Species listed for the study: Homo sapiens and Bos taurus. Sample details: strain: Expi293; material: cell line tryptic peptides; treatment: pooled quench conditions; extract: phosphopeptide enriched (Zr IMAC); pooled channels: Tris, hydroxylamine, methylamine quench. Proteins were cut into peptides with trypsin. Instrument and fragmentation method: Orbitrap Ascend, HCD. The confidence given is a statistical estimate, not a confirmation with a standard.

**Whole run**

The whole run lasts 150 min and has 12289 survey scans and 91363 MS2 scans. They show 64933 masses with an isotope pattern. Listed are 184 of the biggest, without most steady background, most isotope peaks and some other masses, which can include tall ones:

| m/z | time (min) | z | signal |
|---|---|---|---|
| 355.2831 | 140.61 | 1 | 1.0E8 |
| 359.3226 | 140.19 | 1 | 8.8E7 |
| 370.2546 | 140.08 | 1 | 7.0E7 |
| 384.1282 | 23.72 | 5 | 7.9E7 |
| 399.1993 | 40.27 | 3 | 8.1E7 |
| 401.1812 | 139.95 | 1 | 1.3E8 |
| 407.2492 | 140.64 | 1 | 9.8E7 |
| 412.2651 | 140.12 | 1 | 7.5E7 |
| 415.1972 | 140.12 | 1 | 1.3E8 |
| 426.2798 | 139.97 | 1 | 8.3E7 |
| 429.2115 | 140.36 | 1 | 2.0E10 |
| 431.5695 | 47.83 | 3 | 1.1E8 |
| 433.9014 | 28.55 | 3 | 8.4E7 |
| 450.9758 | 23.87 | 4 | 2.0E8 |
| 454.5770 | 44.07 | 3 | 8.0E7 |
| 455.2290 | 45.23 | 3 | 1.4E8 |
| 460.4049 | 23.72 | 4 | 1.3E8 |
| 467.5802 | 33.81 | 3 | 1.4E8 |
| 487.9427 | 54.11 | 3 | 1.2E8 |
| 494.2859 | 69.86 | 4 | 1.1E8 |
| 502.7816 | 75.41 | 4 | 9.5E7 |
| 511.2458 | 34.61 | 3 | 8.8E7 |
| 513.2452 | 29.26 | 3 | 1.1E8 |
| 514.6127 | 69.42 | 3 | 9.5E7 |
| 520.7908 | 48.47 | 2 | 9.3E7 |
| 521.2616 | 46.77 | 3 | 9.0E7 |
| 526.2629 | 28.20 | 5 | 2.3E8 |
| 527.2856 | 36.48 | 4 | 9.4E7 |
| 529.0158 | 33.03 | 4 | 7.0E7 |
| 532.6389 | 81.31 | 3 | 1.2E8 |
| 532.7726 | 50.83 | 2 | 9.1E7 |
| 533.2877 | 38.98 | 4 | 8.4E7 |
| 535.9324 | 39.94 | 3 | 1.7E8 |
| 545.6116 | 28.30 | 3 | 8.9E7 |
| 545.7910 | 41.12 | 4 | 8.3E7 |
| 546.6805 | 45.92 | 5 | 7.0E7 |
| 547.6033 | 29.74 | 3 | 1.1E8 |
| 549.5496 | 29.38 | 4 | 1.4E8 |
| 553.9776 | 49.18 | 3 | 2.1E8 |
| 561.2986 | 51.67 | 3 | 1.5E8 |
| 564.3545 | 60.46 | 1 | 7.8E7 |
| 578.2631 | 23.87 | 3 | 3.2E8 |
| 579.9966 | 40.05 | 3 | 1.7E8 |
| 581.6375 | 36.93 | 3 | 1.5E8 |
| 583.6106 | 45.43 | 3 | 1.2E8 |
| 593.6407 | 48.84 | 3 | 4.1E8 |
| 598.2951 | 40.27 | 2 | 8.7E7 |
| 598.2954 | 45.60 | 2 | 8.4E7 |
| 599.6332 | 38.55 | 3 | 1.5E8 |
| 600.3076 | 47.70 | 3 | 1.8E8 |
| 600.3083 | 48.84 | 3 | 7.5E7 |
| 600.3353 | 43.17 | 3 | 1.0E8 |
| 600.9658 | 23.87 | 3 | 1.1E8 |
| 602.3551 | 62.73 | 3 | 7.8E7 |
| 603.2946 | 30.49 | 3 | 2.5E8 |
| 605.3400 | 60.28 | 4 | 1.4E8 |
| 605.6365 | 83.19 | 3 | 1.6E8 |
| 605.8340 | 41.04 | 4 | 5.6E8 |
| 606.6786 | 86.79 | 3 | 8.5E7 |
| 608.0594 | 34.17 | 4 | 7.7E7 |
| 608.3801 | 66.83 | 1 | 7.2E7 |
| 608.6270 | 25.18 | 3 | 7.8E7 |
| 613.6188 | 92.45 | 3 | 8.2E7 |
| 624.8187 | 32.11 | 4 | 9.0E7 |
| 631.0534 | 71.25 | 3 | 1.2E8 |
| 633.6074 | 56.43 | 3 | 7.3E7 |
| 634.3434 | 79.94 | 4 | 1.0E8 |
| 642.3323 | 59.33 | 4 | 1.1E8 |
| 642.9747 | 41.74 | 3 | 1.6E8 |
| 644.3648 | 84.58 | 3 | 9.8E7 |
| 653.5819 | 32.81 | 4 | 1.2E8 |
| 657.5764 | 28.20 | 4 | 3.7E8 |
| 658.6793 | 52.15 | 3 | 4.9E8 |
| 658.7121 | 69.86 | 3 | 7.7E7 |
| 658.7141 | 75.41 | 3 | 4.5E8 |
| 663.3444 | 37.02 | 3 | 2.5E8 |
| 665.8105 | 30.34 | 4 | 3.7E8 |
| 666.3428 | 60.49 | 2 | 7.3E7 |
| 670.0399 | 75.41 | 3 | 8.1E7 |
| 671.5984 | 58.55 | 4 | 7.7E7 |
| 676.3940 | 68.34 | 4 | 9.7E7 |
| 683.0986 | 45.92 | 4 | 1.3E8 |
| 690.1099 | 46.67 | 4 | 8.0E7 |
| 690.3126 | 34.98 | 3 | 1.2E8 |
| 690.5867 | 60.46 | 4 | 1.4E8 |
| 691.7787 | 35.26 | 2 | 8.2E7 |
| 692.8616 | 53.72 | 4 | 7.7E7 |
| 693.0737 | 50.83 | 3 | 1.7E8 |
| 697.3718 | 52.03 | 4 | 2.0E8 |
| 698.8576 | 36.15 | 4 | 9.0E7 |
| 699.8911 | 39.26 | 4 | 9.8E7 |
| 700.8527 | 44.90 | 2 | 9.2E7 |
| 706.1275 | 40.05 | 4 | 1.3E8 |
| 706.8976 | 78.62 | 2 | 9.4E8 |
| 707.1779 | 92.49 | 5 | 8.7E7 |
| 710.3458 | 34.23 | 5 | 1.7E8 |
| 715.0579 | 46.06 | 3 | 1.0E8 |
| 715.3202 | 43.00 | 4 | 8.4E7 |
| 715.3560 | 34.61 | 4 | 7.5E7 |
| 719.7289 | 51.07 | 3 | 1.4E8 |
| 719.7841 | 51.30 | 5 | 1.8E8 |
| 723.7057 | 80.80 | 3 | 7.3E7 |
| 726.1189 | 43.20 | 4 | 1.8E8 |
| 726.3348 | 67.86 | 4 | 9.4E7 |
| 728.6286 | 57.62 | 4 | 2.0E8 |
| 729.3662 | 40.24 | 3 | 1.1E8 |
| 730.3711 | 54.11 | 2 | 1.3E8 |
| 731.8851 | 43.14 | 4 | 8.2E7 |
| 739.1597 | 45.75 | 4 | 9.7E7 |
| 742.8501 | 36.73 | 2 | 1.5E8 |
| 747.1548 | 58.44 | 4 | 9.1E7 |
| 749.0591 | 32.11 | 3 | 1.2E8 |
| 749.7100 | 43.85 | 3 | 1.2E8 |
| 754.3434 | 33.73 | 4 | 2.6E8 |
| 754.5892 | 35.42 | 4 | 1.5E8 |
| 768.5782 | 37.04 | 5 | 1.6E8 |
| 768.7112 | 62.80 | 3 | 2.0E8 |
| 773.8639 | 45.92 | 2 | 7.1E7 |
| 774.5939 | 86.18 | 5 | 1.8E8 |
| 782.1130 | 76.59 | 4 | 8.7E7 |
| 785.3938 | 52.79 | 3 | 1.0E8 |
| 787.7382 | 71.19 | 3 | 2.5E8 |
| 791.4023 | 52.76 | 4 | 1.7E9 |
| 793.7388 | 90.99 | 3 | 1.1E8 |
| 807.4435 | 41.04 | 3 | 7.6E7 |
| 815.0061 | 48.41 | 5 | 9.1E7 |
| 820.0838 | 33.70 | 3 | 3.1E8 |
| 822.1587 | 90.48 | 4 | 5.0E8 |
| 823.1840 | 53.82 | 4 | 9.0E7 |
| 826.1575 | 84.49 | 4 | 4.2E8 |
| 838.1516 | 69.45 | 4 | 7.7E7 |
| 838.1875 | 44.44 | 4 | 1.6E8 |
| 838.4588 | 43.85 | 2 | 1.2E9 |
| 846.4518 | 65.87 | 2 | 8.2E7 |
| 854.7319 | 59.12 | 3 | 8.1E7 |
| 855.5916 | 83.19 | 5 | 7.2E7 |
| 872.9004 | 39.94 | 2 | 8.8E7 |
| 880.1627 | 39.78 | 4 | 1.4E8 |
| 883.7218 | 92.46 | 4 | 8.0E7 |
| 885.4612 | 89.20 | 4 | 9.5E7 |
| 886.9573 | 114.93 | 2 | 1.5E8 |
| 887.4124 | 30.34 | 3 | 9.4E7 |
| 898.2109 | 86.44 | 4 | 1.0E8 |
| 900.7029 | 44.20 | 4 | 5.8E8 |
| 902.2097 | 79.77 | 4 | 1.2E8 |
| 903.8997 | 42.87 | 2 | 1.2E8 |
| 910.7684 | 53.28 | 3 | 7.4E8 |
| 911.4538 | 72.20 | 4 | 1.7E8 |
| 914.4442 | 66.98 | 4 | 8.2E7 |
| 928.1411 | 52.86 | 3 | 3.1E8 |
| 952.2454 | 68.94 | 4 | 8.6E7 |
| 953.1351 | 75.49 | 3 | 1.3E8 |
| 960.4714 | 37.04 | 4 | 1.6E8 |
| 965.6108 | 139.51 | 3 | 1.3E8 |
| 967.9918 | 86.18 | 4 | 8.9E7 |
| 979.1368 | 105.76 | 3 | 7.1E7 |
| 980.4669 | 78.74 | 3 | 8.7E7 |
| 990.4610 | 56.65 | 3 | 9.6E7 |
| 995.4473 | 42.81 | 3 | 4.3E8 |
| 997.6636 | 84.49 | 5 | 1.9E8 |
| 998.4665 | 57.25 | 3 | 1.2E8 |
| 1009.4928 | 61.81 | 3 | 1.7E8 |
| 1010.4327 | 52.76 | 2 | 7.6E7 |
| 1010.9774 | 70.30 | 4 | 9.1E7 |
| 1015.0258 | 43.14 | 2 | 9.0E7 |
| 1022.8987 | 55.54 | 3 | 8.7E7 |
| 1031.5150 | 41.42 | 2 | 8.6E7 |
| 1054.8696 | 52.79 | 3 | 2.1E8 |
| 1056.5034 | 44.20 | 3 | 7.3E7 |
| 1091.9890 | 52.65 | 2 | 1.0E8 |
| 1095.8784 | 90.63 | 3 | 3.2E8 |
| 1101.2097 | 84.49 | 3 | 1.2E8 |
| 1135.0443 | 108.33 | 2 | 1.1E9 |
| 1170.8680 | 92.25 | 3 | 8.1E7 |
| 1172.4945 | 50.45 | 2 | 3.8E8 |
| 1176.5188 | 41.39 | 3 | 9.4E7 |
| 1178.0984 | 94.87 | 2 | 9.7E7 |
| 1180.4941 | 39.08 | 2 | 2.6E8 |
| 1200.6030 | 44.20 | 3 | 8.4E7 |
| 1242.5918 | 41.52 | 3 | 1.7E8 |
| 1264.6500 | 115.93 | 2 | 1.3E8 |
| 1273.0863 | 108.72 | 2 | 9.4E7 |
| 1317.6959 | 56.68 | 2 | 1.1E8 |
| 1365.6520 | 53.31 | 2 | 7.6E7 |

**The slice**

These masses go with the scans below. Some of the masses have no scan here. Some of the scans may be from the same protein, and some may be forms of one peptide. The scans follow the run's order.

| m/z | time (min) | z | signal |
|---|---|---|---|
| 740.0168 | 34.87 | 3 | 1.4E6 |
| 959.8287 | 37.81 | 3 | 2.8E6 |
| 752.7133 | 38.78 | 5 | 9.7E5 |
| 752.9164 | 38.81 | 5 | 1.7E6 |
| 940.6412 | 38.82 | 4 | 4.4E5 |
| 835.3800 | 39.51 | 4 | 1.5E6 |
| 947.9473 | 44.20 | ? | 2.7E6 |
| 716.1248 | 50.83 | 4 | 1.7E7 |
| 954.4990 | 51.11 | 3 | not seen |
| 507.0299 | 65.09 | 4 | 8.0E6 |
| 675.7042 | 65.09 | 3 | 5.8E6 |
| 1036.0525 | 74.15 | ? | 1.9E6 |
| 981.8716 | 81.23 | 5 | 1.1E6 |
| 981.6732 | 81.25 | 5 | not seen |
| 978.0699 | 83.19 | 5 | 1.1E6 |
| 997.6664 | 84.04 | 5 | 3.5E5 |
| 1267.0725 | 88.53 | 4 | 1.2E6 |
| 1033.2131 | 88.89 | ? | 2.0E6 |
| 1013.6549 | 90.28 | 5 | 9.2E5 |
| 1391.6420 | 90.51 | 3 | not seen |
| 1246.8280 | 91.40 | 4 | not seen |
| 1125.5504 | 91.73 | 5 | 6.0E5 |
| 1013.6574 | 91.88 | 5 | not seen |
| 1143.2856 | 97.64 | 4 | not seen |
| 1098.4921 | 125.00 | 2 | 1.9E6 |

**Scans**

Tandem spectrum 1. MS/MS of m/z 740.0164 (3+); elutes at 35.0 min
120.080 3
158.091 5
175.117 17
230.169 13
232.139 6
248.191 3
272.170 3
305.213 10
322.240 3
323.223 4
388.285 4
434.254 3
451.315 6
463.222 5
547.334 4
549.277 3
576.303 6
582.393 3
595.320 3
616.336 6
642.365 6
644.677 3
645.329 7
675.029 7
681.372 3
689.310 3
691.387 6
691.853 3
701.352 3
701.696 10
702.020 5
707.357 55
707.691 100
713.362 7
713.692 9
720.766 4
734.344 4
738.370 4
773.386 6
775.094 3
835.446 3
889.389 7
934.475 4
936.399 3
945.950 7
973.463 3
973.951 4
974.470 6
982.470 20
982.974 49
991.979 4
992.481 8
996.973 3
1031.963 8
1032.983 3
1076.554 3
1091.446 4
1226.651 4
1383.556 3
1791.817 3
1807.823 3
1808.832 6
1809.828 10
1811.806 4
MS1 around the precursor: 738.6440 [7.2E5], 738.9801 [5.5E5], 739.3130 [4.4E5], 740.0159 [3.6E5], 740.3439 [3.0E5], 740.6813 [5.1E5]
Fragment matches: 175.117 y1, 232.139 y2, 463.222 y5, 576.303 y6, 616.336 b5(2+), 738.370 b7(2+), 158.091 y1-NH3, 645.329 y7-H3PO4, 889.389 y9-H3PO4, 1091.446 y11-H3PO4, 1383.556 y13-H3PO4, 707.357 parent-H3PO4(3+), 734.344 parent-NH3(3+), 305.213 tag ion, 707.691 parent-H3PO4(3+) M+1
Peptide matches: {"(+304.21)-K(+304.21)YESDEDS(+79.97)LGSSGR": "99%"}
From: Eukaryotic elongation factor 2 kinase (EEF2K, O00418)

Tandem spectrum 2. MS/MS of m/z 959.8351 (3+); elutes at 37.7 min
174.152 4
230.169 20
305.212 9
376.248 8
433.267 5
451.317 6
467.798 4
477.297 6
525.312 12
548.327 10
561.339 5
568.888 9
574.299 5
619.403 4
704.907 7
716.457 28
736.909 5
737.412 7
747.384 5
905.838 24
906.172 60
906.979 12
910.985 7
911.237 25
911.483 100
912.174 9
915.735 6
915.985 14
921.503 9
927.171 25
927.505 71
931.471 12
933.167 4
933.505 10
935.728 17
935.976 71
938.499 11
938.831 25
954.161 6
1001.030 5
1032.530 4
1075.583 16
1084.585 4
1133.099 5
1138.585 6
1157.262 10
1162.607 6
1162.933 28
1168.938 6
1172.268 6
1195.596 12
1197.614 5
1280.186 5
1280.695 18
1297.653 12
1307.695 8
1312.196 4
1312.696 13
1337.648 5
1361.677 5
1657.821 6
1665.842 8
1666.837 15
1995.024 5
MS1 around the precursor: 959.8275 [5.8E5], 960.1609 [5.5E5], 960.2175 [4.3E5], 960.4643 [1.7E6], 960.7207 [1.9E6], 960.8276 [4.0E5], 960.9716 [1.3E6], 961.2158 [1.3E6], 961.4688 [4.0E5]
Fragment matches: 451.317 y1, 619.403 y3, 716.457 y4, 736.909 y10(2+), 376.248 b1, 477.297 b2, 548.327 b3, 704.907 y10-CH4SO(2+), 1307.695 b10-H3PO4, 1032.530 b16-H3PO4(2+), 927.171 parent-H3PO4(3+), 938.499 parent-CH4SO(3+), 954.161 parent-NH3(3+), 305.212 tag ion, 737.412 y10(2+) M+1, 927.505 parent-H3PO4(3+) M+1, 938.831 parent-CH4SO(3+) M+1
Peptide matches: {"(+304.21)-ATAPQTQHVS(+79.97)PM(+15.99)RQVEPPAK(+304.21)": "45%", "(+304.21)-ATAPQT(+79.97)QHVSPM(+15.99)RQVEPPAK(+304.21)": "45%"}
The doubt is over which residue is modified.
From: Elongation factor 1-delta (EEF1D, P29692)

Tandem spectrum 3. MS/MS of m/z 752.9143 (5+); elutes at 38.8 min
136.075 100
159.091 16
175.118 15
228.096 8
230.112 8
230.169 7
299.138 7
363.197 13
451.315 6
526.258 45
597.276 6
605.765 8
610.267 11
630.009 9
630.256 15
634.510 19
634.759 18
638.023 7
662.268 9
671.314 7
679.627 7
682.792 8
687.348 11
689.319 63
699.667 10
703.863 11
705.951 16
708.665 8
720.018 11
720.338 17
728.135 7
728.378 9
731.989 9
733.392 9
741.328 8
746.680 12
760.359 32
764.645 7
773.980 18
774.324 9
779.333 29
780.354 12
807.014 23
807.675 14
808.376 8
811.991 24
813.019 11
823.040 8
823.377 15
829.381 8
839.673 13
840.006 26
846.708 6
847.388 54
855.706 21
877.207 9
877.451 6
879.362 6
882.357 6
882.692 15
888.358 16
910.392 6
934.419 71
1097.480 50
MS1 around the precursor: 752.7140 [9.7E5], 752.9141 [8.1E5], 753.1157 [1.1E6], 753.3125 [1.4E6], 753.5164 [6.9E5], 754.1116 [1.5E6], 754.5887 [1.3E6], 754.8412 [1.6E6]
Fragment matches: 175.118 y1, 363.197 y3, 526.258 y4, 689.319 y5, 760.359 y6, 847.388 y7, 934.419 y8, 1097.480 y9, 773.980 b15(3+), 811.991 b16(3+), 888.358 b18(3+), 671.314 y5-H2O, 829.381 y7-H2O, 230.112 internal TQ, 136.075 imm(Y), 159.091 imm(W)
Peptide matches: {"(+304.21)-RS(+79.97)RSHS(+79.97)DNDRPNC(+57.02)SWNTQYSSAYYTSR with an M+1 precursor": "20%", "(+304.21)-RS(+79.97)RS(+79.97)HSDNDRPNC(+57.02)SWNTQYSSAYYTSR with an M+1 precursor": "15%", "(+304.21)-RSRS(+79.97)HS(+79.97)DNDRPNC(+57.02)SWNTQYSSAYYTSR with an M+1 precursor": "15%", "(+304.21)-RSRSHS(+79.97)DNDRPNC(+57.02)S(+79.97)WNTQYSSAYYTSR with an M+1 precursor": "10%"}
The doubt is over which residue is modified.
From: Isoform 3 of Serine/arginine-rich splicing factor 10 (SRSF10, O75494-3) (or a close relative), if the peptide is right

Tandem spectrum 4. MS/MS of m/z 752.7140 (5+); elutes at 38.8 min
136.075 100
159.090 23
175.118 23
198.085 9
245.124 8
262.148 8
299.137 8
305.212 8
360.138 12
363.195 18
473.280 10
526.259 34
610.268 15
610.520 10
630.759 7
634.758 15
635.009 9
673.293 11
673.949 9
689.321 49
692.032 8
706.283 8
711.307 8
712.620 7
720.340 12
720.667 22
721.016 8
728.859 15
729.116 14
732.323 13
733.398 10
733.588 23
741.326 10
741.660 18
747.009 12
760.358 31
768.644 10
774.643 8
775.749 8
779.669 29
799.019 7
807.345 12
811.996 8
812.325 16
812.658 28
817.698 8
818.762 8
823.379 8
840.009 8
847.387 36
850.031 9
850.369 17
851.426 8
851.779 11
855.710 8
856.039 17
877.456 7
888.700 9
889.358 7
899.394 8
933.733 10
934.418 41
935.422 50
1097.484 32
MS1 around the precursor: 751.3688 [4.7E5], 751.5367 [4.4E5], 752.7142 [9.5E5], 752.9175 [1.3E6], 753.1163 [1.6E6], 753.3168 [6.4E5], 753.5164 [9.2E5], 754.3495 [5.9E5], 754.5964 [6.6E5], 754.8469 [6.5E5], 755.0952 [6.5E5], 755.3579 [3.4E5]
Fragment matches: 175.118 y1, 262.148 y2, 363.195 y3, 526.259 y4, 689.321 y5, 760.358 y6, 847.387 y7, 934.418 y8, 1097.484 y9, 811.996 b16(3+), 245.124 y2-NH3, 711.307 b9-H3PO4(2+), 136.075 imm(Y), 159.090 imm(W), 305.212 tag ion, 812.325 b16(3+) M+1, 812.658 b16(3+) M+2
Peptide matches: {"(+304.21)-RS(+79.97)RSHS(+79.97)DNDRPNC(+57.02)SWNTQYSSAYYTSR": "30%", "(+304.21)-RS(+79.97)RS(+79.97)HSDNDRPNC(+57.02)SWNTQYSSAYYTSR": "25%", "(+304.21)-RSRS(+79.97)HS(+79.97)DNDRPNC(+57.02)SWNTQYSSAYYTSR": "20%"}
The doubt is over which residue is modified.
From: Isoform 3 of Serine/arginine-rich splicing factor 10 (SRSF10, O75494-3) (or a close relative), if the peptide is right

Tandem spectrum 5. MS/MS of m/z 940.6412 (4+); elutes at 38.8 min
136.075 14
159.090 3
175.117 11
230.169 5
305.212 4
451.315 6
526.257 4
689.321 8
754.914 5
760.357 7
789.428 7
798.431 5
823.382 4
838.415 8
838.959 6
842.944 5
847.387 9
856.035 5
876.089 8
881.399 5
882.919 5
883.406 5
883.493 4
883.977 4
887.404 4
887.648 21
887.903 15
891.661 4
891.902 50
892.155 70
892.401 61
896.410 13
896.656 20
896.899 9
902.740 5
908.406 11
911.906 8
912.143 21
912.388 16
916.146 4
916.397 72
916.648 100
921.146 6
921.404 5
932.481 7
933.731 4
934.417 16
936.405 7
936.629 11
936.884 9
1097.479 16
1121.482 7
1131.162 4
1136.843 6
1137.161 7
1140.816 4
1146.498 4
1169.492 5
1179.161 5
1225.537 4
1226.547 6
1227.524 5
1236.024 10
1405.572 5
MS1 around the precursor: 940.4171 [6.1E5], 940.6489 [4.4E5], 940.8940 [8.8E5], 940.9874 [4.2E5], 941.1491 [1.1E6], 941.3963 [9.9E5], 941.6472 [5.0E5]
Fragment matches: 175.117 y1, 526.257 y4, 689.321 y5, 760.357 y6, 847.387 y7, 934.417 y8, 1097.479 y9, 1225.537 y10, 1169.492 y19-H3PO4(2+), 916.146 parent-H3PO4(4+), 136.075 imm(Y), 159.090 imm(W), 305.212 tag ion, 1226.547 y10 M+1
Peptide matches: {"(+304.21)-RSRSHS(+79.97)DNDRPNC(+57.02)S(+79.97)WNTQYSSAYYTSR": "15%", "(+304.21)-RS(+79.97)RSHS(+79.97)DNDRPNC(+57.02)SWNTQYSSAYYTSR": "15%", "(+304.21)-RS(+79.97)RSHSDNDRPNC(+57.02)S(+79.97)WNTQYSSAYYTSR": "10%", "(+304.21)-RSRS(+79.97)HS(+79.97)DNDRPNC(+57.02)SWNTQYSSAYYTSR": "10%"}
The doubt is over which residue is modified.
From: Isoform 3 of Serine/arginine-rich splicing factor 10 (SRSF10, O75494-3) (or a close relative), if the peptide is right

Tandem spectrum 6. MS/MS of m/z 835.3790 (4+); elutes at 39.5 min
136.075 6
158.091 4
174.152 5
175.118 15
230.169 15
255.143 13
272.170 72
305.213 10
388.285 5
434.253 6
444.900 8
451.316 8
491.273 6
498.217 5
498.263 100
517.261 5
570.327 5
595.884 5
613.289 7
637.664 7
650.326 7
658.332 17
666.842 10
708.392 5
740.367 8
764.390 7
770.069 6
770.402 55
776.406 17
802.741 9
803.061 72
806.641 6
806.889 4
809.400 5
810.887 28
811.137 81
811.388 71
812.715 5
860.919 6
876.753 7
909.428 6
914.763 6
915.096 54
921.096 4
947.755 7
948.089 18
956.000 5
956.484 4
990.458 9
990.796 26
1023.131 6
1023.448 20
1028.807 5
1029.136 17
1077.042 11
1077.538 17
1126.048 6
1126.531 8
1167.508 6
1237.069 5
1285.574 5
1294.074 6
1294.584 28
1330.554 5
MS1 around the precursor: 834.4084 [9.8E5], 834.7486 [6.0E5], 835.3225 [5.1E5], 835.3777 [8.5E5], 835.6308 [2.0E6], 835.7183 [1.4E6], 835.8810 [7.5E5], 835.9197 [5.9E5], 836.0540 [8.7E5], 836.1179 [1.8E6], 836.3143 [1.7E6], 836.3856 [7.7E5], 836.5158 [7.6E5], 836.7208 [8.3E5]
Fragment matches: 175.118 y1, 272.170 y2, 498.263 y4, 613.289 y5, 434.253 b1, 650.326 b3, 1023.448 b7, 1167.508 b9, 1330.554 b10, 947.755 b20(3+), 1023.131 b22(3+), 158.091 y1-NH3, 255.143 y2-NH3, 956.000 y14-H3PO4(2+), 810.887 parent-H3PO4(4+), 136.075 imm(Y), 305.213 tag ion, 811.137 parent-H3PO4(4+) M+1, 811.388 parent-H3PO4(4+) M+2, 948.089 b20(3+) M+1
Peptide matches: {"(+304.21)-ESENSGDSGYPS(+79.97)EK(+304.21)RGELDDPEPR": "50%", "(+304.21)-ESENSGDSGY(+79.97)PSEK(+304.21)RGELDDPEPR": "40%"}
The doubt is over which residue is modified.
From: Eukaryotic elongation factor 2 kinase (EEF2K, O00418)

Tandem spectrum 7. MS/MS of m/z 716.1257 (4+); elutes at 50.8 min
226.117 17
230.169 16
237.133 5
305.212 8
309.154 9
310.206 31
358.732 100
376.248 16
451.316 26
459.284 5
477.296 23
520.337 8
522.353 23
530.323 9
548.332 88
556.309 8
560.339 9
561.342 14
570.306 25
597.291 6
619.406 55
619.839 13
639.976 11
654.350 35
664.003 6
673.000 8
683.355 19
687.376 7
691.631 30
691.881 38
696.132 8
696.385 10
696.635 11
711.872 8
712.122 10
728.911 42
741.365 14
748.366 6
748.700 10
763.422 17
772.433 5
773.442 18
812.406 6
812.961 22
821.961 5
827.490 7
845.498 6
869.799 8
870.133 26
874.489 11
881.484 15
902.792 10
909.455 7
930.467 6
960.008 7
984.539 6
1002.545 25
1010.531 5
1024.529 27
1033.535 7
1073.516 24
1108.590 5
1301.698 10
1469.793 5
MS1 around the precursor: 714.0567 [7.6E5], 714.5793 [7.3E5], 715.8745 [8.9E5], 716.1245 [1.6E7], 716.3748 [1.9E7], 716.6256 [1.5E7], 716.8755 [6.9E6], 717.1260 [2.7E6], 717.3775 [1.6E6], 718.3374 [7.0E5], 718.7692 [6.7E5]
Fragment matches: 451.316 y1, 522.353 y2, 619.406 y3, 310.206 y3(2+), 358.732 y4(2+), 845.498 y5, 728.911 y10(2+), 812.406 y11(2+), 930.467 y13(2+), 376.248 b1, 477.296 b2, 548.332 b3, 773.442 b5, 874.489 b6, 1002.545 b7, 570.306 b8(2+), 619.839 b9(2+), 597.291 b13(3+), 639.976 b14(3+), 673.000 b15(3+), 1073.516 b16(2+), 748.366 b17(3+), 827.490 y5-H2O, 763.422 y11-H3PO4(2+), 812.961 y12-H3PO4(2+), 881.484 y13-H3PO4(2+), 1108.590 y17-H3PO4(2+), 459.284 b2-H2O, 530.323 b3-H2O, 984.539 b7-H2O, 654.350 b10-H3PO4(2+), 960.008 b15-H3PO4(2+), 1024.529 b16-H3PO4(2+), 520.337 a3, 691.631 parent-H3PO4(4+), 711.872 parent-NH3(4+), 226.117 internal PQ, 237.133 internal HV, 741.365 internal PMRQVE, 305.212 tag ion, 691.881 parent-H3PO4(4+) M+1, 712.122 parent-NH3(4+) M+1, 748.700 b17(3+) M+1
Peptide matches: {"(+304.21)-ATAPQTQHVS(+79.97)PMRQVEPPAK(+304.21)": "99%"}
From: Elongation factor 1-delta (EEF1D, P29692)

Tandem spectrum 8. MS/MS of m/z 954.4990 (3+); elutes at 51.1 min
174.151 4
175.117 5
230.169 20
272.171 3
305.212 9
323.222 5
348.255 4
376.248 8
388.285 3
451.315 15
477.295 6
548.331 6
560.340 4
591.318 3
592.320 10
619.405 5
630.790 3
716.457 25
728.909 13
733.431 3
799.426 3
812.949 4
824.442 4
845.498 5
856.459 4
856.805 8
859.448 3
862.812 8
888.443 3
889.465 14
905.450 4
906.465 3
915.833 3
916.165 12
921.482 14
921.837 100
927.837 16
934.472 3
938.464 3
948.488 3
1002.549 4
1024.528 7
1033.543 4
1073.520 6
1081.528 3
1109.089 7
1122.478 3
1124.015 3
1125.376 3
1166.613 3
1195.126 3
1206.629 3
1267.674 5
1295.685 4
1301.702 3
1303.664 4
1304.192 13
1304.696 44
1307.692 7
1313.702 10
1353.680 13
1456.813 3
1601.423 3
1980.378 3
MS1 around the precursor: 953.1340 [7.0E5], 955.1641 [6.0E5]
Same neutral mass as scan 7, at another charge and at about the same time. The peaks in common include that scan's b2, b3, b7, b16(2+), y1, y3, y5 and y10(2+).
Fragment matches: 451.315 y1, 619.405 y3, 716.457 y4, 845.498 y5, 1456.813 y10, 728.909 y10(2+), 376.248 b1, 477.295 b2, 548.331 b3, 1002.549 b7, 1073.520 b16(2+), 812.949 y12-H3PO4(2+), 1307.692 b10-H3PO4, 1024.528 b16-H3PO4(2+), 348.255 a1, 921.837 parent-H3PO4(3+), 948.488 parent-H2O(3+), 305.212 tag ion
Peptide matches: {"(+304.21)-ATAPQTQHVS(+79.97)PMRQVEPPAK(+304.21)": "99%"}
From: Elongation factor 1-delta (EEF1D, P29692)

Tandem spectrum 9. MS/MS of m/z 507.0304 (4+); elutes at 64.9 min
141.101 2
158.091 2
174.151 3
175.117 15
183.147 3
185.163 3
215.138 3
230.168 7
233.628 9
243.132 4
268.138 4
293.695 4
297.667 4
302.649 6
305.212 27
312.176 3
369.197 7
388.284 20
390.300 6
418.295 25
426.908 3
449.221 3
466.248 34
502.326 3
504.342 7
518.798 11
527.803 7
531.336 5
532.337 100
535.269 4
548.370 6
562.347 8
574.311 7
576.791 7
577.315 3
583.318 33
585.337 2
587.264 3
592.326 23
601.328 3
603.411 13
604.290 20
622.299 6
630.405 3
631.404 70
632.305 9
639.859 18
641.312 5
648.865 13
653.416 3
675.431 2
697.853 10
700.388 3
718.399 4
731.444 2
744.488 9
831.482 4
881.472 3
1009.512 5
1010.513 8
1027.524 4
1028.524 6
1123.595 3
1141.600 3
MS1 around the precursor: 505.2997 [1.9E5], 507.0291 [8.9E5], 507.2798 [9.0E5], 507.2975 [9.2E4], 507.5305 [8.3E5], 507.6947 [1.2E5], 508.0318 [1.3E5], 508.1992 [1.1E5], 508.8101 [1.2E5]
Fragment matches: 175.117 y1, 312.176 y2, 369.197 y3, 466.248 y4, 233.628 y4(2+), 576.791 y7(2+), 641.312 y8(2+), 697.853 y9(2+), 418.295 b1, 532.337 b2, 631.404 b3, 744.488 b4, 653.416 b6(2+), 158.091 y1-NH3, 449.221 y4-NH3, 535.269 y5-H3PO4, 268.138 y5-H3PO4(2+), 622.299 y6-H3PO4, 527.803 y7-H3PO4(2+), 592.326 y8-H3PO4(2+), 632.305 y8-H2O(2+), 648.865 y9-H3PO4(2+), 731.444 b8-H3PO4(2+), 390.300 a1, 504.342 a2, 603.411 a3, 215.138 internal LE-CO, 243.132 internal LE, 562.347 internal EK(+304.21), 675.431 internal LEK(+304.21), 305.212 tag ion
Peptide matches: {"(+304.21)-LNVLEK(+304.21)SS(+79.97)PGHR": "98%"}
From: Elongation factor 1-delta (EEF1D, P29692)

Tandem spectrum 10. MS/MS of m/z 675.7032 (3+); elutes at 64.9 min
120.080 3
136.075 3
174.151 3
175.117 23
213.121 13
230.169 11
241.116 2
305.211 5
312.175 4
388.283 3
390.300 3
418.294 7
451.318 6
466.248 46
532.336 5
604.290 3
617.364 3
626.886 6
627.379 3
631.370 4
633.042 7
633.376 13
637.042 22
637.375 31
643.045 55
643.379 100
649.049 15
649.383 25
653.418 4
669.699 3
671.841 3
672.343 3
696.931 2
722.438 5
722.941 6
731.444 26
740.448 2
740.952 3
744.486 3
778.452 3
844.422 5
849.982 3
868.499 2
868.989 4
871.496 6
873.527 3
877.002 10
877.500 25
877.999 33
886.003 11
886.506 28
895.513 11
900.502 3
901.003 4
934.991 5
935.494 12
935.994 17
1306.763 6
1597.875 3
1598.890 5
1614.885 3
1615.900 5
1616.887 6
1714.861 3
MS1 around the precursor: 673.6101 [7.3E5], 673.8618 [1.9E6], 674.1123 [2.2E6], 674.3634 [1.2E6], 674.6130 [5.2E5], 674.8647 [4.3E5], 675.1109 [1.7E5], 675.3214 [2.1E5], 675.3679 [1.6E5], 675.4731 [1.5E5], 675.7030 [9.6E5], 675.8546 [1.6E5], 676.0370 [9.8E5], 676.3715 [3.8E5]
The same neutral mass as scan 9, in a different charge state and at about the same time. Shared peaks include scan 9's b1, b2, b4, b6(2+), y1, y2 and y4.
Fragment matches: 175.117 y1, 312.175 y2, 466.248 y4, 418.294 b1, 532.336 b2, 744.486 b4, 873.527 b5, 653.418 b6(2+), 696.931 b7(2+), 731.444 b8-H3PO4(2+), 877.002 b11-H3PO4(2+), 390.300 a1, 643.045 parent-H3PO4(3+), 669.699 parent-H2O(3+), 305.211 tag ion, 643.379 parent-H3PO4(3+) M+1
Peptide matches: {"(+304.21)-LNVLEK(+304.21)SS(+79.97)PGHR": "98%"}
From: Elongation factor 1-delta (EEF1D, P29692)

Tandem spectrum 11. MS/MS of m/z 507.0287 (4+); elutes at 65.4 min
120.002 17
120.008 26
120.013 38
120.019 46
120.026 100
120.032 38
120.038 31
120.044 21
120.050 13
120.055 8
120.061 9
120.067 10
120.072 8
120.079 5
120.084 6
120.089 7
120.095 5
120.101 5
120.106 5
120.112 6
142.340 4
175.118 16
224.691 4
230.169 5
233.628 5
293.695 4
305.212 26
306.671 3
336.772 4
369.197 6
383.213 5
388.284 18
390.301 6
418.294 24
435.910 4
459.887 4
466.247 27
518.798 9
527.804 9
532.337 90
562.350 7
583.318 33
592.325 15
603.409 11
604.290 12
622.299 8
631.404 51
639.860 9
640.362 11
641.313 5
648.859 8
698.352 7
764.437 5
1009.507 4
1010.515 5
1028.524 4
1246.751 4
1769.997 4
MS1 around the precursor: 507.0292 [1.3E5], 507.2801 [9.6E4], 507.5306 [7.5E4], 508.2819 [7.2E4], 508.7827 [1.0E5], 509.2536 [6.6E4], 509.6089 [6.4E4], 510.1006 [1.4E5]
Same neutral mass as scan 10, in a different charge state and at about the same time. The peaks in common include scan 10's b1, b2, y1 and y4.
Fragment matches: 175.118 y1, 369.197 y3, 466.247 y4, 233.628 y4(2+), 641.313 y8(2+), 418.294 b1, 532.337 b2, 631.404 b3, 622.299 y6-H3PO4, 527.804 y7-H3PO4(2+), 592.325 y8-H3PO4(2+), 648.859 y9-H3PO4(2+), 390.301 a1, 603.409 a3, 305.212 tag ion
Peptide matches: {"(+304.21)-LNVLEK(+304.21)SS(+79.97)PGHR": "80%", "(+304.21)-LNVLEK(+304.21)S(+79.97)SPGHR": "20%"}
The doubt is over which residue is modified.
From: Elongation factor 1-delta (EEF1D, P29692)

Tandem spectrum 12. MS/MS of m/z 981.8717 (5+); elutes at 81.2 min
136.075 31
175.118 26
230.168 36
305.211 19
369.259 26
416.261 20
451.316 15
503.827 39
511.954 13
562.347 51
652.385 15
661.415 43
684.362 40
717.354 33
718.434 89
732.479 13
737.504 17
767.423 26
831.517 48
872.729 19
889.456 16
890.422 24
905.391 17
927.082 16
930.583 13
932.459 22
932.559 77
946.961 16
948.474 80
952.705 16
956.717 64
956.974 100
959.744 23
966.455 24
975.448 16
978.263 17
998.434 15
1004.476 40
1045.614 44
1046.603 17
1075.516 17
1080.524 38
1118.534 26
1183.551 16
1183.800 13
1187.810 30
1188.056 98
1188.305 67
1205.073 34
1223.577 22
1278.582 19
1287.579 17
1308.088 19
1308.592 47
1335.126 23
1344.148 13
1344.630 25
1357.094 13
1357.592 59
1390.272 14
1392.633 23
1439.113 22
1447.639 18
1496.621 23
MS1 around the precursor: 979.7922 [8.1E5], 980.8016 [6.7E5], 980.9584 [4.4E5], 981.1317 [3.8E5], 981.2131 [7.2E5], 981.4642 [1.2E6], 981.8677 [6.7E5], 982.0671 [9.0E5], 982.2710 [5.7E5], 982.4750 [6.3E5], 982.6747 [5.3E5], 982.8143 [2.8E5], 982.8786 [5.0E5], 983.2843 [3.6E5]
Fragment matches: 175.118 y1, 511.954 y10(3+), 1075.516 y15(2+), 717.354 y15(3+), 1205.073 y18(2+), 1278.582 y19(2+), 1335.126 y20(2+), 890.422 y20(3+), 1392.633 y21(2+), 966.455 y22(3+), 1357.592 y33(3+), 737.504 b1, 369.259 b1(2+), 503.827 b4(2+), 652.385 b7(2+), 767.423 b9(2+), 889.456 b11(2+), 946.961 b12(2+), 1004.476 b13(2+), 1118.534 b15(2+), 684.362 y5-H2O, 978.263 parent-NH3(5+), 305.211 tag ion
Peptide matches: {"(+304.21)-K(+304.21)PATPAEDDEDDDIDLFGSDNEEEDK(+304.21)EAAQLREER with an M+1 precursor": "90%"}
From: Elongation factor 1-delta (EEF1D, P29692)

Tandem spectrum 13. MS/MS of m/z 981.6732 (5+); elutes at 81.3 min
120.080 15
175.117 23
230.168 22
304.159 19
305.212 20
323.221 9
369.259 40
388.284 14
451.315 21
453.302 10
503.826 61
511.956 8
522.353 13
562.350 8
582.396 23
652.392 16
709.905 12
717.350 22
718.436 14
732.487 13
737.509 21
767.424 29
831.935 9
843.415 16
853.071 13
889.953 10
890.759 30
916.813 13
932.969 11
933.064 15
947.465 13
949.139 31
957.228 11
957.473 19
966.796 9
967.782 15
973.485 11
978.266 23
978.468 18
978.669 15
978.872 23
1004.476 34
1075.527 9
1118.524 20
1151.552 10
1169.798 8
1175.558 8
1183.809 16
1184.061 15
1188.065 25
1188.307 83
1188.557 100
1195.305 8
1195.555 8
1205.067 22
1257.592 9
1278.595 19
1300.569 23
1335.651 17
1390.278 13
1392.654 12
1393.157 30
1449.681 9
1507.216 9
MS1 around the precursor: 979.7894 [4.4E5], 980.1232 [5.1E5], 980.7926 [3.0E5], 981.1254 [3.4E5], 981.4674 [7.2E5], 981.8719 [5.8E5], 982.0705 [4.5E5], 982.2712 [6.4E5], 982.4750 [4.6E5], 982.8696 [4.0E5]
Fragment matches: 175.117 y1, 304.159 y2, 511.956 y10(3+), 1075.527 y15(2+), 717.350 y15(3+), 1205.067 y18(2+), 1278.595 y19(2+), 1392.654 y21(2+), 737.509 b1, 369.259 b1(2+), 453.302 b3(2+), 503.826 b4(2+), 652.392 b7(2+), 709.905 b8(2+), 767.424 b9(2+), 831.935 b10(2+), 1004.476 b13(2+), 1118.524 b15(2+), 978.266 parent-NH3(5+), 120.080 imm(F), 305.212 tag ion, 978.468 parent-NH3(5+) M+1, 978.669 parent-NH3(5+) M+2, 978.872 parent-NH3(5+) M+3, 1393.157 y21(2+) M+1
Peptide matches: {"(+304.21)-K(+304.21)PATPAEDDEDDDIDLFGSDNEEEDK(+304.21)EAAQLREER": "90%"}
From: Elongation factor 1-delta (EEF1D, P29692)

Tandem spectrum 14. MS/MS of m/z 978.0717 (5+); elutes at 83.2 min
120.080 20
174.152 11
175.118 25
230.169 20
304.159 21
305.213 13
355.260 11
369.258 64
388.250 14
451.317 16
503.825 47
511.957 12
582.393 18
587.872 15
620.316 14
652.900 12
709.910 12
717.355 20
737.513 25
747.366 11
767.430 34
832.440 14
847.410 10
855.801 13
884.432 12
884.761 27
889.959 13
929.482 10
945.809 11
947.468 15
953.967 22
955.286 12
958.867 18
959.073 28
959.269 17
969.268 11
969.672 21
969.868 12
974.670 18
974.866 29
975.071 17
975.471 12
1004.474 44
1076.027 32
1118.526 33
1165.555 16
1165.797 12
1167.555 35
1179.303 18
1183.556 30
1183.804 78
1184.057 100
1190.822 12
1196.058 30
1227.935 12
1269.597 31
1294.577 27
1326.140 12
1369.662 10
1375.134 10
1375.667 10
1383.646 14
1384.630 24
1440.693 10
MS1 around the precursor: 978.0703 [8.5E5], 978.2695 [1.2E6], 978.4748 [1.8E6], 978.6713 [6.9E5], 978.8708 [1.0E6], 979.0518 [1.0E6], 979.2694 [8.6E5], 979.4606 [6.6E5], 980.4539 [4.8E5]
Fragment matches: 175.118 y1, 304.159 y2, 511.957 y10(3+), 717.355 y15(3+), 1167.555 y17(2+), 1196.058 y18(2+), 1269.597 y19(2+), 1326.140 y20(2+), 884.432 y20(3+), 1383.646 y21(2+), 737.513 b1, 369.258 b1(2+), 503.825 b4(2+), 587.872 b6(2+), 709.910 b8(2+), 767.430 b9(2+), 1004.474 b13(2+), 1118.526 b15(2+), 1375.134 y21-NH3(2+), 974.670 parent-NH3(5+), 120.080 imm(F), 305.213 tag ion, 884.761 y20(3+) M+1, 974.866 parent-NH3(5+) M+1, 975.071 parent-NH3(5+) M+2
Peptide matches: {"(+304.21)-K(+304.21)PATPAEDDEDDDIDLFGS(-18.01)DNEEEDK(+304.21)EAAQLREER": "25%"}
From: Elongation factor 1-delta (EEF1D, P29692), if the peptide is right

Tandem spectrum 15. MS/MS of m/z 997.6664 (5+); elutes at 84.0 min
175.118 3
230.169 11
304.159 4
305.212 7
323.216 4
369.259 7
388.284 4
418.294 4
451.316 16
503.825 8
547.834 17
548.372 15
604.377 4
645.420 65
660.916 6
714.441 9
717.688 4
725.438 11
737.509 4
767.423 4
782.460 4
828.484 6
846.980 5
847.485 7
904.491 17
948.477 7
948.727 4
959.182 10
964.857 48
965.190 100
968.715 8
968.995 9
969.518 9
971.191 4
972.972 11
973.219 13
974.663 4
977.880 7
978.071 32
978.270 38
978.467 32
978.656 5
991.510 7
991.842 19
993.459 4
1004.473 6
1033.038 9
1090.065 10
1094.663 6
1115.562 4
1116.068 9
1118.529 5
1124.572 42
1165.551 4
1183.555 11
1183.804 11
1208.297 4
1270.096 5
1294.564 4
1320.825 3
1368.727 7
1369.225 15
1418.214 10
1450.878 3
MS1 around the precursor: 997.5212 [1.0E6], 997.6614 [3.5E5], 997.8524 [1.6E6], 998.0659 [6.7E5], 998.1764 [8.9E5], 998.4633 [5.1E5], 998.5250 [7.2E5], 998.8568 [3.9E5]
Against scan 13, this peptide measures about 79.97 Da heavier. Recurring here: that scan's b1, b1(2+), b4(2+), b9(2+), b13(2+), b15(2+), y1 and y2.
Fragment matches: 175.118 y1, 304.159 y2, 737.509 b1, 369.259 b1(2+), 503.825 b4(2+), 767.423 b9(2+), 1004.473 b13(2+), 1118.529 b15(2+), 978.071 parent-H3PO4(5+), 305.212 tag ion, 978.270 parent-H3PO4(5+) M+1, 978.467 parent-H3PO4(5+) M+2
Peptide matches: {"(+304.21)-K(+304.21)PATPAEDDEDDDIDLFGS(+79.97)DNEEEDK(+304.21)EAAQLREER": "50%", "(+304.21)-K(+304.21)PAT(+79.97)PAEDDEDDDIDLFGSDNEEEDK(+304.21)EAAQLREER": "10%"}
The doubt is over which residue is modified.
From: Elongation factor 1-delta (EEF1D, P29692), if the peptide is right

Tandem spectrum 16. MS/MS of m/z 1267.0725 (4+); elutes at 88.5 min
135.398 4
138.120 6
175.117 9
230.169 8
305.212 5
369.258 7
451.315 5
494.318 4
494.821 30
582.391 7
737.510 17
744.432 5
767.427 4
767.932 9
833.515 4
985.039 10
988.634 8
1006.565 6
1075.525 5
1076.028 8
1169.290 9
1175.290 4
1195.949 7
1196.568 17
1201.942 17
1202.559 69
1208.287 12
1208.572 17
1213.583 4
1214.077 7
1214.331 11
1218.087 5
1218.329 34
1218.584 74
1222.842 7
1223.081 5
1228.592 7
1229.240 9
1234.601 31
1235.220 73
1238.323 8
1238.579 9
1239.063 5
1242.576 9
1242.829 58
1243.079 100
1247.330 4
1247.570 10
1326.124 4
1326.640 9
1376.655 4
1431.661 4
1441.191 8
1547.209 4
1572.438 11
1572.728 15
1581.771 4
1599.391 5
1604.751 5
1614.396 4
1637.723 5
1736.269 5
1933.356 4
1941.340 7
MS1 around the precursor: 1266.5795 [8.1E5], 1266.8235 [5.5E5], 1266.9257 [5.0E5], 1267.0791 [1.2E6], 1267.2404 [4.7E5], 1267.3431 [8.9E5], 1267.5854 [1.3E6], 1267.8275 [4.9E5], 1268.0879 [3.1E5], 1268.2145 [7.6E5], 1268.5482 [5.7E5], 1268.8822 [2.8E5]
Fragment matches: 175.117 y1, 767.427 y10(2+), 1075.525 y15(2+), 737.510 b1, 369.258 b1(2+), 1326.124 y20-H3PO4(2+), 988.634 b4-H3PO4, 494.821 b4-H3PO4(2+), 1933.356 b26-H3PO4(2+), 305.212 tag ion, 767.932 y10(2+) M+1, 1076.028 y15(2+) M+1
Peptide matches: {"(+304.21)-K(+304.21)PAT(+79.97)PAEDDEDDDIDLFGS(+79.97)DNEEEDK(+304.21)EAAQLREER with an M+1 precursor": "55%"}
From: Elongation factor 1-delta (EEF1D, P29692), if the peptide is right

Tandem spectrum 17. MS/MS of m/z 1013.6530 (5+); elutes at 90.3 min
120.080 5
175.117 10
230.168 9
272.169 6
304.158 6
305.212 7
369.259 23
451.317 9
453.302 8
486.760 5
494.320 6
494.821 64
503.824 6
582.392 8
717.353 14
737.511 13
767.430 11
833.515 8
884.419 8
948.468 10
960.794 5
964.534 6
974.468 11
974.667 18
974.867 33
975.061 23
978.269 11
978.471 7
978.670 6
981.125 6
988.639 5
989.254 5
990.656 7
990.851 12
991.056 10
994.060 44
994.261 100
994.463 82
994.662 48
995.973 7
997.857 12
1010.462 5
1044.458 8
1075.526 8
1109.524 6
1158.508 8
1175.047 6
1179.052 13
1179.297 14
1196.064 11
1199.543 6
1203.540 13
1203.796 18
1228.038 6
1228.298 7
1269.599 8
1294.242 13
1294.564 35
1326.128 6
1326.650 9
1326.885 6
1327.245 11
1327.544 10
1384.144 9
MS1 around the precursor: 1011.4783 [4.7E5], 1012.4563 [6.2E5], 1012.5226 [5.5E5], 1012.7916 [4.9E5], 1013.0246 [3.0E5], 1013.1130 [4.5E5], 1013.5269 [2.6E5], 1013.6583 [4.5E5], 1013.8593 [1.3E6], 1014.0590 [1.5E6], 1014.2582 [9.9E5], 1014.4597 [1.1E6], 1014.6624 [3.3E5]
Compared with scan 13, this peptide measures about 159.90 Da heavier. The peaks in common include that scan's b1, b1(2+), b3(2+), y1, y2, y15(2+) and y15(3+).
Fragment matches: 175.117 y1, 304.158 y2, 486.760 y8(2+), 767.430 y10(2+), 1075.526 y15(2+), 717.353 y15(3+), 1326.885 y31(3+), 737.511 b1, 369.259 b1(2+), 453.302 b3(2+), 1044.458 b13(2+), 1158.508 b15(2+), 1196.064 y18-H3PO4(2+), 1269.599 y19-H3PO4(2+), 1326.128 y20-H3PO4(2+), 988.639 b4-H3PO4, 494.821 b4-H3PO4(2+), 1109.524 b15-H3PO4(2+), 994.060 parent-H3PO4(5+), 120.080 imm(F), 305.212 tag ion, 994.261 parent-H3PO4(5+) M+1, 994.463 parent-H3PO4(5+) M+2, 994.662 parent-H3PO4(5+) M+3
Peptide matches: {"(+304.21)-K(+304.21)PAT(+79.97)PAEDDEDDDIDLFGS(+79.97)DNEEEDK(+304.21)EAAQLREER": "90%"}
From: Elongation factor 1-delta (EEF1D, P29692)

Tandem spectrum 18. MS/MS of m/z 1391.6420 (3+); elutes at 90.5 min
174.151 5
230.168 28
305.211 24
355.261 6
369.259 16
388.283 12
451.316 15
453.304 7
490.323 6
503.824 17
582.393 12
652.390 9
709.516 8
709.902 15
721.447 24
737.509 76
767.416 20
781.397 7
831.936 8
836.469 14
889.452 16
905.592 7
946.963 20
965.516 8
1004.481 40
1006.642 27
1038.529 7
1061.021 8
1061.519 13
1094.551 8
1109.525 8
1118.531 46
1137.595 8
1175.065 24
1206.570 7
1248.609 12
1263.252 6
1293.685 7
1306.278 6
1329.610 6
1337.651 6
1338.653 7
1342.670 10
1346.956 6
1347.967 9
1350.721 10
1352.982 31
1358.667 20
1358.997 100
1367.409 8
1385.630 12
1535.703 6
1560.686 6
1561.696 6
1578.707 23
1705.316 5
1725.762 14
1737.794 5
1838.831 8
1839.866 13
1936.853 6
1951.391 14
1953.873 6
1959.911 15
Compared with scan 17, this peptide measures about 891.32 Da lighter. The peaks in common include scan 17's b1, b1(2+) and b3(2+).
Fragment matches: 737.509 b1, 369.259 b1(2+), 905.592 b3, 453.304 b3(2+), 1006.642 b4, 503.824 b4(2+), 652.390 b7(2+), 709.902 b8(2+), 767.416 b9(2+), 831.936 b10(2+), 889.452 b11(2+), 946.963 b12(2+), 1004.481 b13(2+), 1061.021 b14(2+), 1118.531 b15(2+), 1175.065 b16(2+), 1248.609 b17(2+), 1206.570 y8-H2O, 1109.525 b15-H2O(2+), 709.516 a1, 1385.630 parent-H2O(3+), 305.211 tag ion, 1061.519 b14(2+) M+1
Peptide matches: {"(+304.21)-K(+304.21)PATPAEDDEDDDIDLFGS(+79.97)DNEEEDK(+304.21)EAA": "90%"}
From: Elongation factor 1-delta (EEF1D, P29692)

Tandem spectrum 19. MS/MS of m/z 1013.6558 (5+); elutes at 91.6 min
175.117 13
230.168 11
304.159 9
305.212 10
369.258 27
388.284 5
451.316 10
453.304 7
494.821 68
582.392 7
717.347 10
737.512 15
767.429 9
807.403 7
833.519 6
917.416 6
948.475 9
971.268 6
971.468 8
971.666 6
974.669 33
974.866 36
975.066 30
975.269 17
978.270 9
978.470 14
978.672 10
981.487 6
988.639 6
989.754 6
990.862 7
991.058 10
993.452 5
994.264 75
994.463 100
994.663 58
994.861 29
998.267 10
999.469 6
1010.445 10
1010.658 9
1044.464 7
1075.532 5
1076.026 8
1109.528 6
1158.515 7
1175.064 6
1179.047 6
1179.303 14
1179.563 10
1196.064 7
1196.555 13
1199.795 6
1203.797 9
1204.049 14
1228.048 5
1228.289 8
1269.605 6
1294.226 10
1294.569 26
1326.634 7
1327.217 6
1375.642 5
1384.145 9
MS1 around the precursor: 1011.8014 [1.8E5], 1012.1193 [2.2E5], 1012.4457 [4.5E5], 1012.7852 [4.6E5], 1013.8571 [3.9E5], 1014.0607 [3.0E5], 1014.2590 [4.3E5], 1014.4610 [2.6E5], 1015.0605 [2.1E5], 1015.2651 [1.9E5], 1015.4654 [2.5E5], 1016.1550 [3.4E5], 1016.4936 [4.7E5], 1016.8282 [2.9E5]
Same precursor as scan 17. Shared peaks include that scan's b3(2+), b13(2+), b15(2+), y1, y2, y10(2+), y15(2+) and y15(3+).
Fragment matches: 175.117 y1, 304.159 y2, 767.429 y10(2+), 1075.532 y15(2+), 717.347 y15(3+), 737.512 b1, 369.258 b1(2+), 453.304 b3(2+), 807.403 b9(2+), 1044.464 b13(2+), 1158.515 b15(2+), 1196.064 y18-H3PO4(2+), 1269.605 y19-H3PO4(2+), 988.639 b4-H3PO4, 494.821 b4-H3PO4(2+), 1109.528 b15-H3PO4(2+), 305.212 tag ion, 1076.026 y15(2+) M+1
Peptide matches: {"(+304.21)-K(+304.21)PAT(+79.97)PAEDDEDDDIDLFGS(+79.97)DNEEEDK(+304.21)EAAQLREER": "90%"}
From: Elongation factor 1-delta (EEF1D, P29692)

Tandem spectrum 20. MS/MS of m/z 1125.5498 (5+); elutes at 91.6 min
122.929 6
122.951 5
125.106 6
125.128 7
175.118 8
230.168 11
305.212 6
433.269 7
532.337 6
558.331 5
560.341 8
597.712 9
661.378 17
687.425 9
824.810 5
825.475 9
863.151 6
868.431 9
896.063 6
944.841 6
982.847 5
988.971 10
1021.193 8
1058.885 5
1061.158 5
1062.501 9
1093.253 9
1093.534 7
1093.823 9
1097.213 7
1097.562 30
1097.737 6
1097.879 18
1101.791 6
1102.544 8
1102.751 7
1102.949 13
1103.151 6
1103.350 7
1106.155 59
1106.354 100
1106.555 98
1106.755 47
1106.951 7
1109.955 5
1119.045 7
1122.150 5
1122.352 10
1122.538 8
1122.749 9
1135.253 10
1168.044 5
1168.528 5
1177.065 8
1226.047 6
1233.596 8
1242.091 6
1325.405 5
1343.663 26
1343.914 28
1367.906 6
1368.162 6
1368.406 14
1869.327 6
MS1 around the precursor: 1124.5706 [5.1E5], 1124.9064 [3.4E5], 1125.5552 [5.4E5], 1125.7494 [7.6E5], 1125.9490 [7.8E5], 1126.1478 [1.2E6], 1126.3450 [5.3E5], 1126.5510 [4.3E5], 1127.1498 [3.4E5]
Fragment matches: 175.118 y1, 558.331 y5, 560.341 y7(2+), 868.431 y12(2+), 1168.044 y17(2+), 433.269 b1, 532.337 b2, 661.378 b3, 896.063 b8(2+), 597.712 b8(3+), 687.425 b11(3+), 824.810 b15(3+), 863.151 b16(3+), 982.847 b19(3+), 1021.193 b20(3+), 1058.885 b21(3+), 988.971 y15-H3PO4(2+), 1062.501 y16-H3PO4(2+), 1119.045 y17-H3PO4(2+), 1106.155 b13-NH3(2+), 1122.150 parent-NH3(5+), 305.212 tag ion, 1122.352 parent-NH3(5+) M+1
Peptide matches: {"(+304.21)-QVEPPAK(+304.21)K(+304.21)PATPAEDDEDDDIDLFGS(+79.97)DNEEEDK(+304.21)EAAQLR": "85%"}
From: Elongation factor 1-delta (EEF1D, P29692)

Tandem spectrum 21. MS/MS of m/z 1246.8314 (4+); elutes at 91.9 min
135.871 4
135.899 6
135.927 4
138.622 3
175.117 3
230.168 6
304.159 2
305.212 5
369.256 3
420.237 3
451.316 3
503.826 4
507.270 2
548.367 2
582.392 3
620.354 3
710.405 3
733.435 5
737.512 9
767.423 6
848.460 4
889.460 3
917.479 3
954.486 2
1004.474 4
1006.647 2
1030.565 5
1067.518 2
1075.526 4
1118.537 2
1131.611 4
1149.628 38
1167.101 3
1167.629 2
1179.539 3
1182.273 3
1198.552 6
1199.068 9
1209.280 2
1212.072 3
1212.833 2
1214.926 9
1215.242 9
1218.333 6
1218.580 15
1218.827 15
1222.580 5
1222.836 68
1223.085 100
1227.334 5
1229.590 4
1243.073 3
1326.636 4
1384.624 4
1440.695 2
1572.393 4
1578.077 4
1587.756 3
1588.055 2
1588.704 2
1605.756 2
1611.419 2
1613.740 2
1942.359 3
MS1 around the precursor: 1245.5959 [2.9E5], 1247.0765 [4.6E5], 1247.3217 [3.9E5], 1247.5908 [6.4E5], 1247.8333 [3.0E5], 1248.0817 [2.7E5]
Relative to scan 17, this peptide measures about 79.93 Da lighter. Recurring here: scan 17's b1, b1(2+), y1, y2 and y15(2+). Shifted by that mass, divided by the ion's charge: scan 17's b13(2+) to 1004.474, b15(2+) to 1118.537.
Fragment matches: 175.117 y1, 304.159 y2, 1075.526 y15(2+), 737.512 b1, 369.256 b1(2+), 1006.647 b4, 503.826 b4(2+), 767.423 b9(2+), 889.460 b11(2+), 1004.474 b13(2+), 1118.537 b15(2+), 1942.359 b26(2+), 305.212 tag ion
Peptide matches: {"(+304.21)-K(+304.21)PATPAEDDEDDDIDLFGS(+79.97)DNEEEDK(+304.21)EAAQLREER": "90%"}
From: Elongation factor 1-delta (EEF1D, P29692)

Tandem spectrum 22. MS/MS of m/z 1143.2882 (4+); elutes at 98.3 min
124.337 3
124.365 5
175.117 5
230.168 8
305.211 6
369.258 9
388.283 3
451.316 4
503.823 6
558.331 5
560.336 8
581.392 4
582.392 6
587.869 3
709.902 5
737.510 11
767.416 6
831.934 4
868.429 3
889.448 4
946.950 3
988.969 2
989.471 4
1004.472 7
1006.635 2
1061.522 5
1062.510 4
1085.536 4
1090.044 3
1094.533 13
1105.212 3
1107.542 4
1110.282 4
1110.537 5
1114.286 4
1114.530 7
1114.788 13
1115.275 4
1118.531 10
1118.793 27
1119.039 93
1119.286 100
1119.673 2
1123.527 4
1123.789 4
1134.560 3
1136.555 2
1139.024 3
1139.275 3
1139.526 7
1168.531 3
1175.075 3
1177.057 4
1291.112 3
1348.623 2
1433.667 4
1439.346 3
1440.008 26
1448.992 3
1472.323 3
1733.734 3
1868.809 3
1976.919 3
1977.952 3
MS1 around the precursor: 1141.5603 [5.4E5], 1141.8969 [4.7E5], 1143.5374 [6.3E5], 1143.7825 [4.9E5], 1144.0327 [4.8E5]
Relative to scan 18, this peptide measures about 397.22 Da heavier. The peaks in common include that scan's b8(2+), b9(2+), b10(2+), b11(2+), b12(2+), b13(2+), b15(2+) and b16(2+).
Fragment matches: 175.117 y1, 558.331 y5, 1119.673 y7, 560.336 y7(2+), 868.429 y12(2+), 737.510 b1, 369.258 b1(2+), 1006.635 b4, 503.823 b4(2+), 587.869 b6(2+), 709.902 b8(2+), 767.416 b9(2+), 831.934 b10(2+), 889.448 b11(2+), 946.950 b12(2+), 1004.472 b13(2+), 1118.531 b15(2+), 1175.075 b16(2+), 1976.919 y15-H3PO4, 988.969 y15-H3PO4(2+), 1062.510 y16-H3PO4(2+), 1119.039 y17-H3PO4(2+), 1733.734 y28-H3PO4(2+), 1118.793 parent-H3PO4(4+), 1139.024 parent-NH3(4+), 305.211 tag ion, 989.471 y15-H3PO4(2+) M+1, 1139.275 parent-NH3(4+) M+1, 1139.526 parent-NH3(4+) M+2
Peptide matches: {"(+304.21)-K(+304.21)PATPAEDDEDDDIDLFGS(+79.97)DNEEEDK(+304.21)EAAQLR": "99%"}
From: Elongation factor 1-delta (EEF1D, P29692)

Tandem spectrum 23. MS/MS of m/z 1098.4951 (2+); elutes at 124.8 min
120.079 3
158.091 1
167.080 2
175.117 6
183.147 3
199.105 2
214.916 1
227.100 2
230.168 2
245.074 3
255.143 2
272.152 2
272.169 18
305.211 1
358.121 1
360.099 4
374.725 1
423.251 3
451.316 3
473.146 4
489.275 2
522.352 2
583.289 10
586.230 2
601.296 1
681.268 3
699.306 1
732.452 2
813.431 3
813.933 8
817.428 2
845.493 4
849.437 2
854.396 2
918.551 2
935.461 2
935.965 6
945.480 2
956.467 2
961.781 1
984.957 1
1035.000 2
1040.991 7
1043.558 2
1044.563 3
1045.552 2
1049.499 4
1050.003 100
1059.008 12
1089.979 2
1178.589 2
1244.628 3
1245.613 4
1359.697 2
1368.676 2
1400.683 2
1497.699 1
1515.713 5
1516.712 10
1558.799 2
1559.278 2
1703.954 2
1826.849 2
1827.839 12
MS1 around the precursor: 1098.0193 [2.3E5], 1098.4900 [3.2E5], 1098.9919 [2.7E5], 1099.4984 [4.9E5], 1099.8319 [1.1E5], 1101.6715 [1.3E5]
Fragment matches: 175.117 y1, 272.169 y2, 681.268 y6, 1497.699 y13, 358.121 b3, 473.146 b4, 586.230 b5, 699.306 b6, 1244.628 b10, 1400.683 b12, 1515.713 b13, 158.091 y1-NH3, 255.143 y2-NH3, 583.289 y6-H3PO4, 854.396 y9-H3PO4, 813.431 y15-H3PO4(2+), 935.461 y17-H3PO4(2+), 1826.849 b17-H3PO4, 1049.499 parent-H3PO4(2+), 1089.979 parent-NH3(2+), 360.099 internal DED, 120.079 imm(F)
Peptide matches: {"(+42.01)-ADEDLIFRLEGVDGGQS(+79.97)PR": "99%"}
From: Eukaryotic elongation factor 2 kinase (EEF2K, O00418)

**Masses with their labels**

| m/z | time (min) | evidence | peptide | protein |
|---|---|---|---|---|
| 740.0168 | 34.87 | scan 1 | (+304.21)-K(+304.21)YESDEDS(+79.97)LGSSGR | EEF2K |
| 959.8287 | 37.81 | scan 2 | (+304.21)-ATAPQTQHVS(+79.97)PM(+15.99)RQVEPPAK(+304.21) (site uncertain) | EEF1D |
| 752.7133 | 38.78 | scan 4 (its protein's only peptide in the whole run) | (+304.21)-RS(+79.97)RSHS(+79.97)DNDRPNC(+57.02)SWNTQYSSAYYTSR (only a guess) | SRSF10 (or a close relative), if the peptide is right (rests on one peptide) |
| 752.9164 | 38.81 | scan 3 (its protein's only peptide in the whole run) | (+304.21)-RS(+79.97)RSHS(+79.97)DNDRPNC(+57.02)SWNTQYSSAYYTSR with an M+1 precursor (only a guess) | SRSF10 (or a close relative), if the peptide is right (rests on one peptide) |
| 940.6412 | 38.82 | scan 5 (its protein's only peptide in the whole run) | (+304.21)-RSRSHS(+79.97)DNDRPNC(+57.02)S(+79.97)WNTQYSSAYYTSR (only a guess) | SRSF10 (or a close relative), if the peptide is right (rests on one peptide) |
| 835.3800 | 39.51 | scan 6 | (+304.21)-ESENSGDSGYPS(+79.97)EK(+304.21)RGELDDPEPR (site uncertain) | EEF2K |
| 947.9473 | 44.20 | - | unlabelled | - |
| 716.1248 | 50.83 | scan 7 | (+304.21)-ATAPQTQHVS(+79.97)PMRQVEPPAK(+304.21) | EEF1D |
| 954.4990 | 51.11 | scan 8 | (+304.21)-ATAPQTQHVS(+79.97)PMRQVEPPAK(+304.21) | EEF1D |
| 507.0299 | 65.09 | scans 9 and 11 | (+304.21)-LNVLEK(+304.21)SS(+79.97)PGHR | EEF1D |
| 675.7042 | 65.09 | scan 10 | (+304.21)-LNVLEK(+304.21)SS(+79.97)PGHR | EEF1D |
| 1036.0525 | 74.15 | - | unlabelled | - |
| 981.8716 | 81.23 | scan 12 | (+304.21)-K(+304.21)PATPAEDDEDDDIDLFGSDNEEEDK(+304.21)EAAQLREER with an M+1 precursor | EEF1D |
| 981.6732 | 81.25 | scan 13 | (+304.21)-K(+304.21)PATPAEDDEDDDIDLFGSDNEEEDK(+304.21)EAAQLREER | EEF1D |
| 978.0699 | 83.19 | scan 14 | (+304.21)-K(+304.21)PATPAEDDEDDDIDLFGS(-18.01)DNEEEDK(+304.21)EAAQLREER (only a guess) | EEF1D, if the peptide is right |
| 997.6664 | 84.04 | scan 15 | (+304.21)-K(+304.21)PATPAEDDEDDDIDLFGS(+79.97)DNEEEDK(+304.21)EAAQLREER (uncertain) | EEF1D, if the peptide is right |
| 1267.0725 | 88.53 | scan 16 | (+304.21)-K(+304.21)PAT(+79.97)PAEDDEDDDIDLFGS(+79.97)DNEEEDK(+304.21)EAAQLREER with an M+1 precursor (uncertain) | EEF1D, if the peptide is right |
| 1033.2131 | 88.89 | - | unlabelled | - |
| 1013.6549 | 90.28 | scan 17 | (+304.21)-K(+304.21)PAT(+79.97)PAEDDEDDDIDLFGS(+79.97)DNEEEDK(+304.21)EAAQLREER | EEF1D |
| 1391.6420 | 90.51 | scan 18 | (+304.21)-K(+304.21)PATPAEDDEDDDIDLFGS(+79.97)DNEEEDK(+304.21)EAA | EEF1D |
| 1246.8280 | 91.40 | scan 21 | (+304.21)-K(+304.21)PATPAEDDEDDDIDLFGS(+79.97)DNEEEDK(+304.21)EAAQLREER | EEF1D |
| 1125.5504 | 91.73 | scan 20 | (+304.21)-QVEPPAK(+304.21)K(+304.21)PATPAEDDEDDDIDLFGS(+79.97)DNEEEDK(+304.21)EAAQLR | EEF1D |
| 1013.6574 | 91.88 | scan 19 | (+304.21)-K(+304.21)PAT(+79.97)PAEDDEDDDIDLFGS(+79.97)DNEEEDK(+304.21)EAAQLREER | EEF1D |
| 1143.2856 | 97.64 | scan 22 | (+304.21)-K(+304.21)PATPAEDDEDDDIDLFGS(+79.97)DNEEEDK(+304.21)EAAQLR | EEF1D |
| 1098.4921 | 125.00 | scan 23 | (+42.01)-ADEDLIFRLEGVDGGQS(+79.97)PR | EEF2K |

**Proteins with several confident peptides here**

- Scans 1, 6 and 23: 3 peptides of Eukaryotic elongation factor 2 kinase (EEF2K, O00418). These scans cover residues 2-20, 434-457 and 467-480 of its 725 residues.
- Scans 2, 7, 8, 9, 10, 11, 12, 13, 17, 18, 19, 20, 21 and 22: 6 peptides of Elongation factor 1-delta (EEF1D, P29692). These scans cover residues 112-178 of its 281 residues. Scans 14, 15 and 16 may belong here too.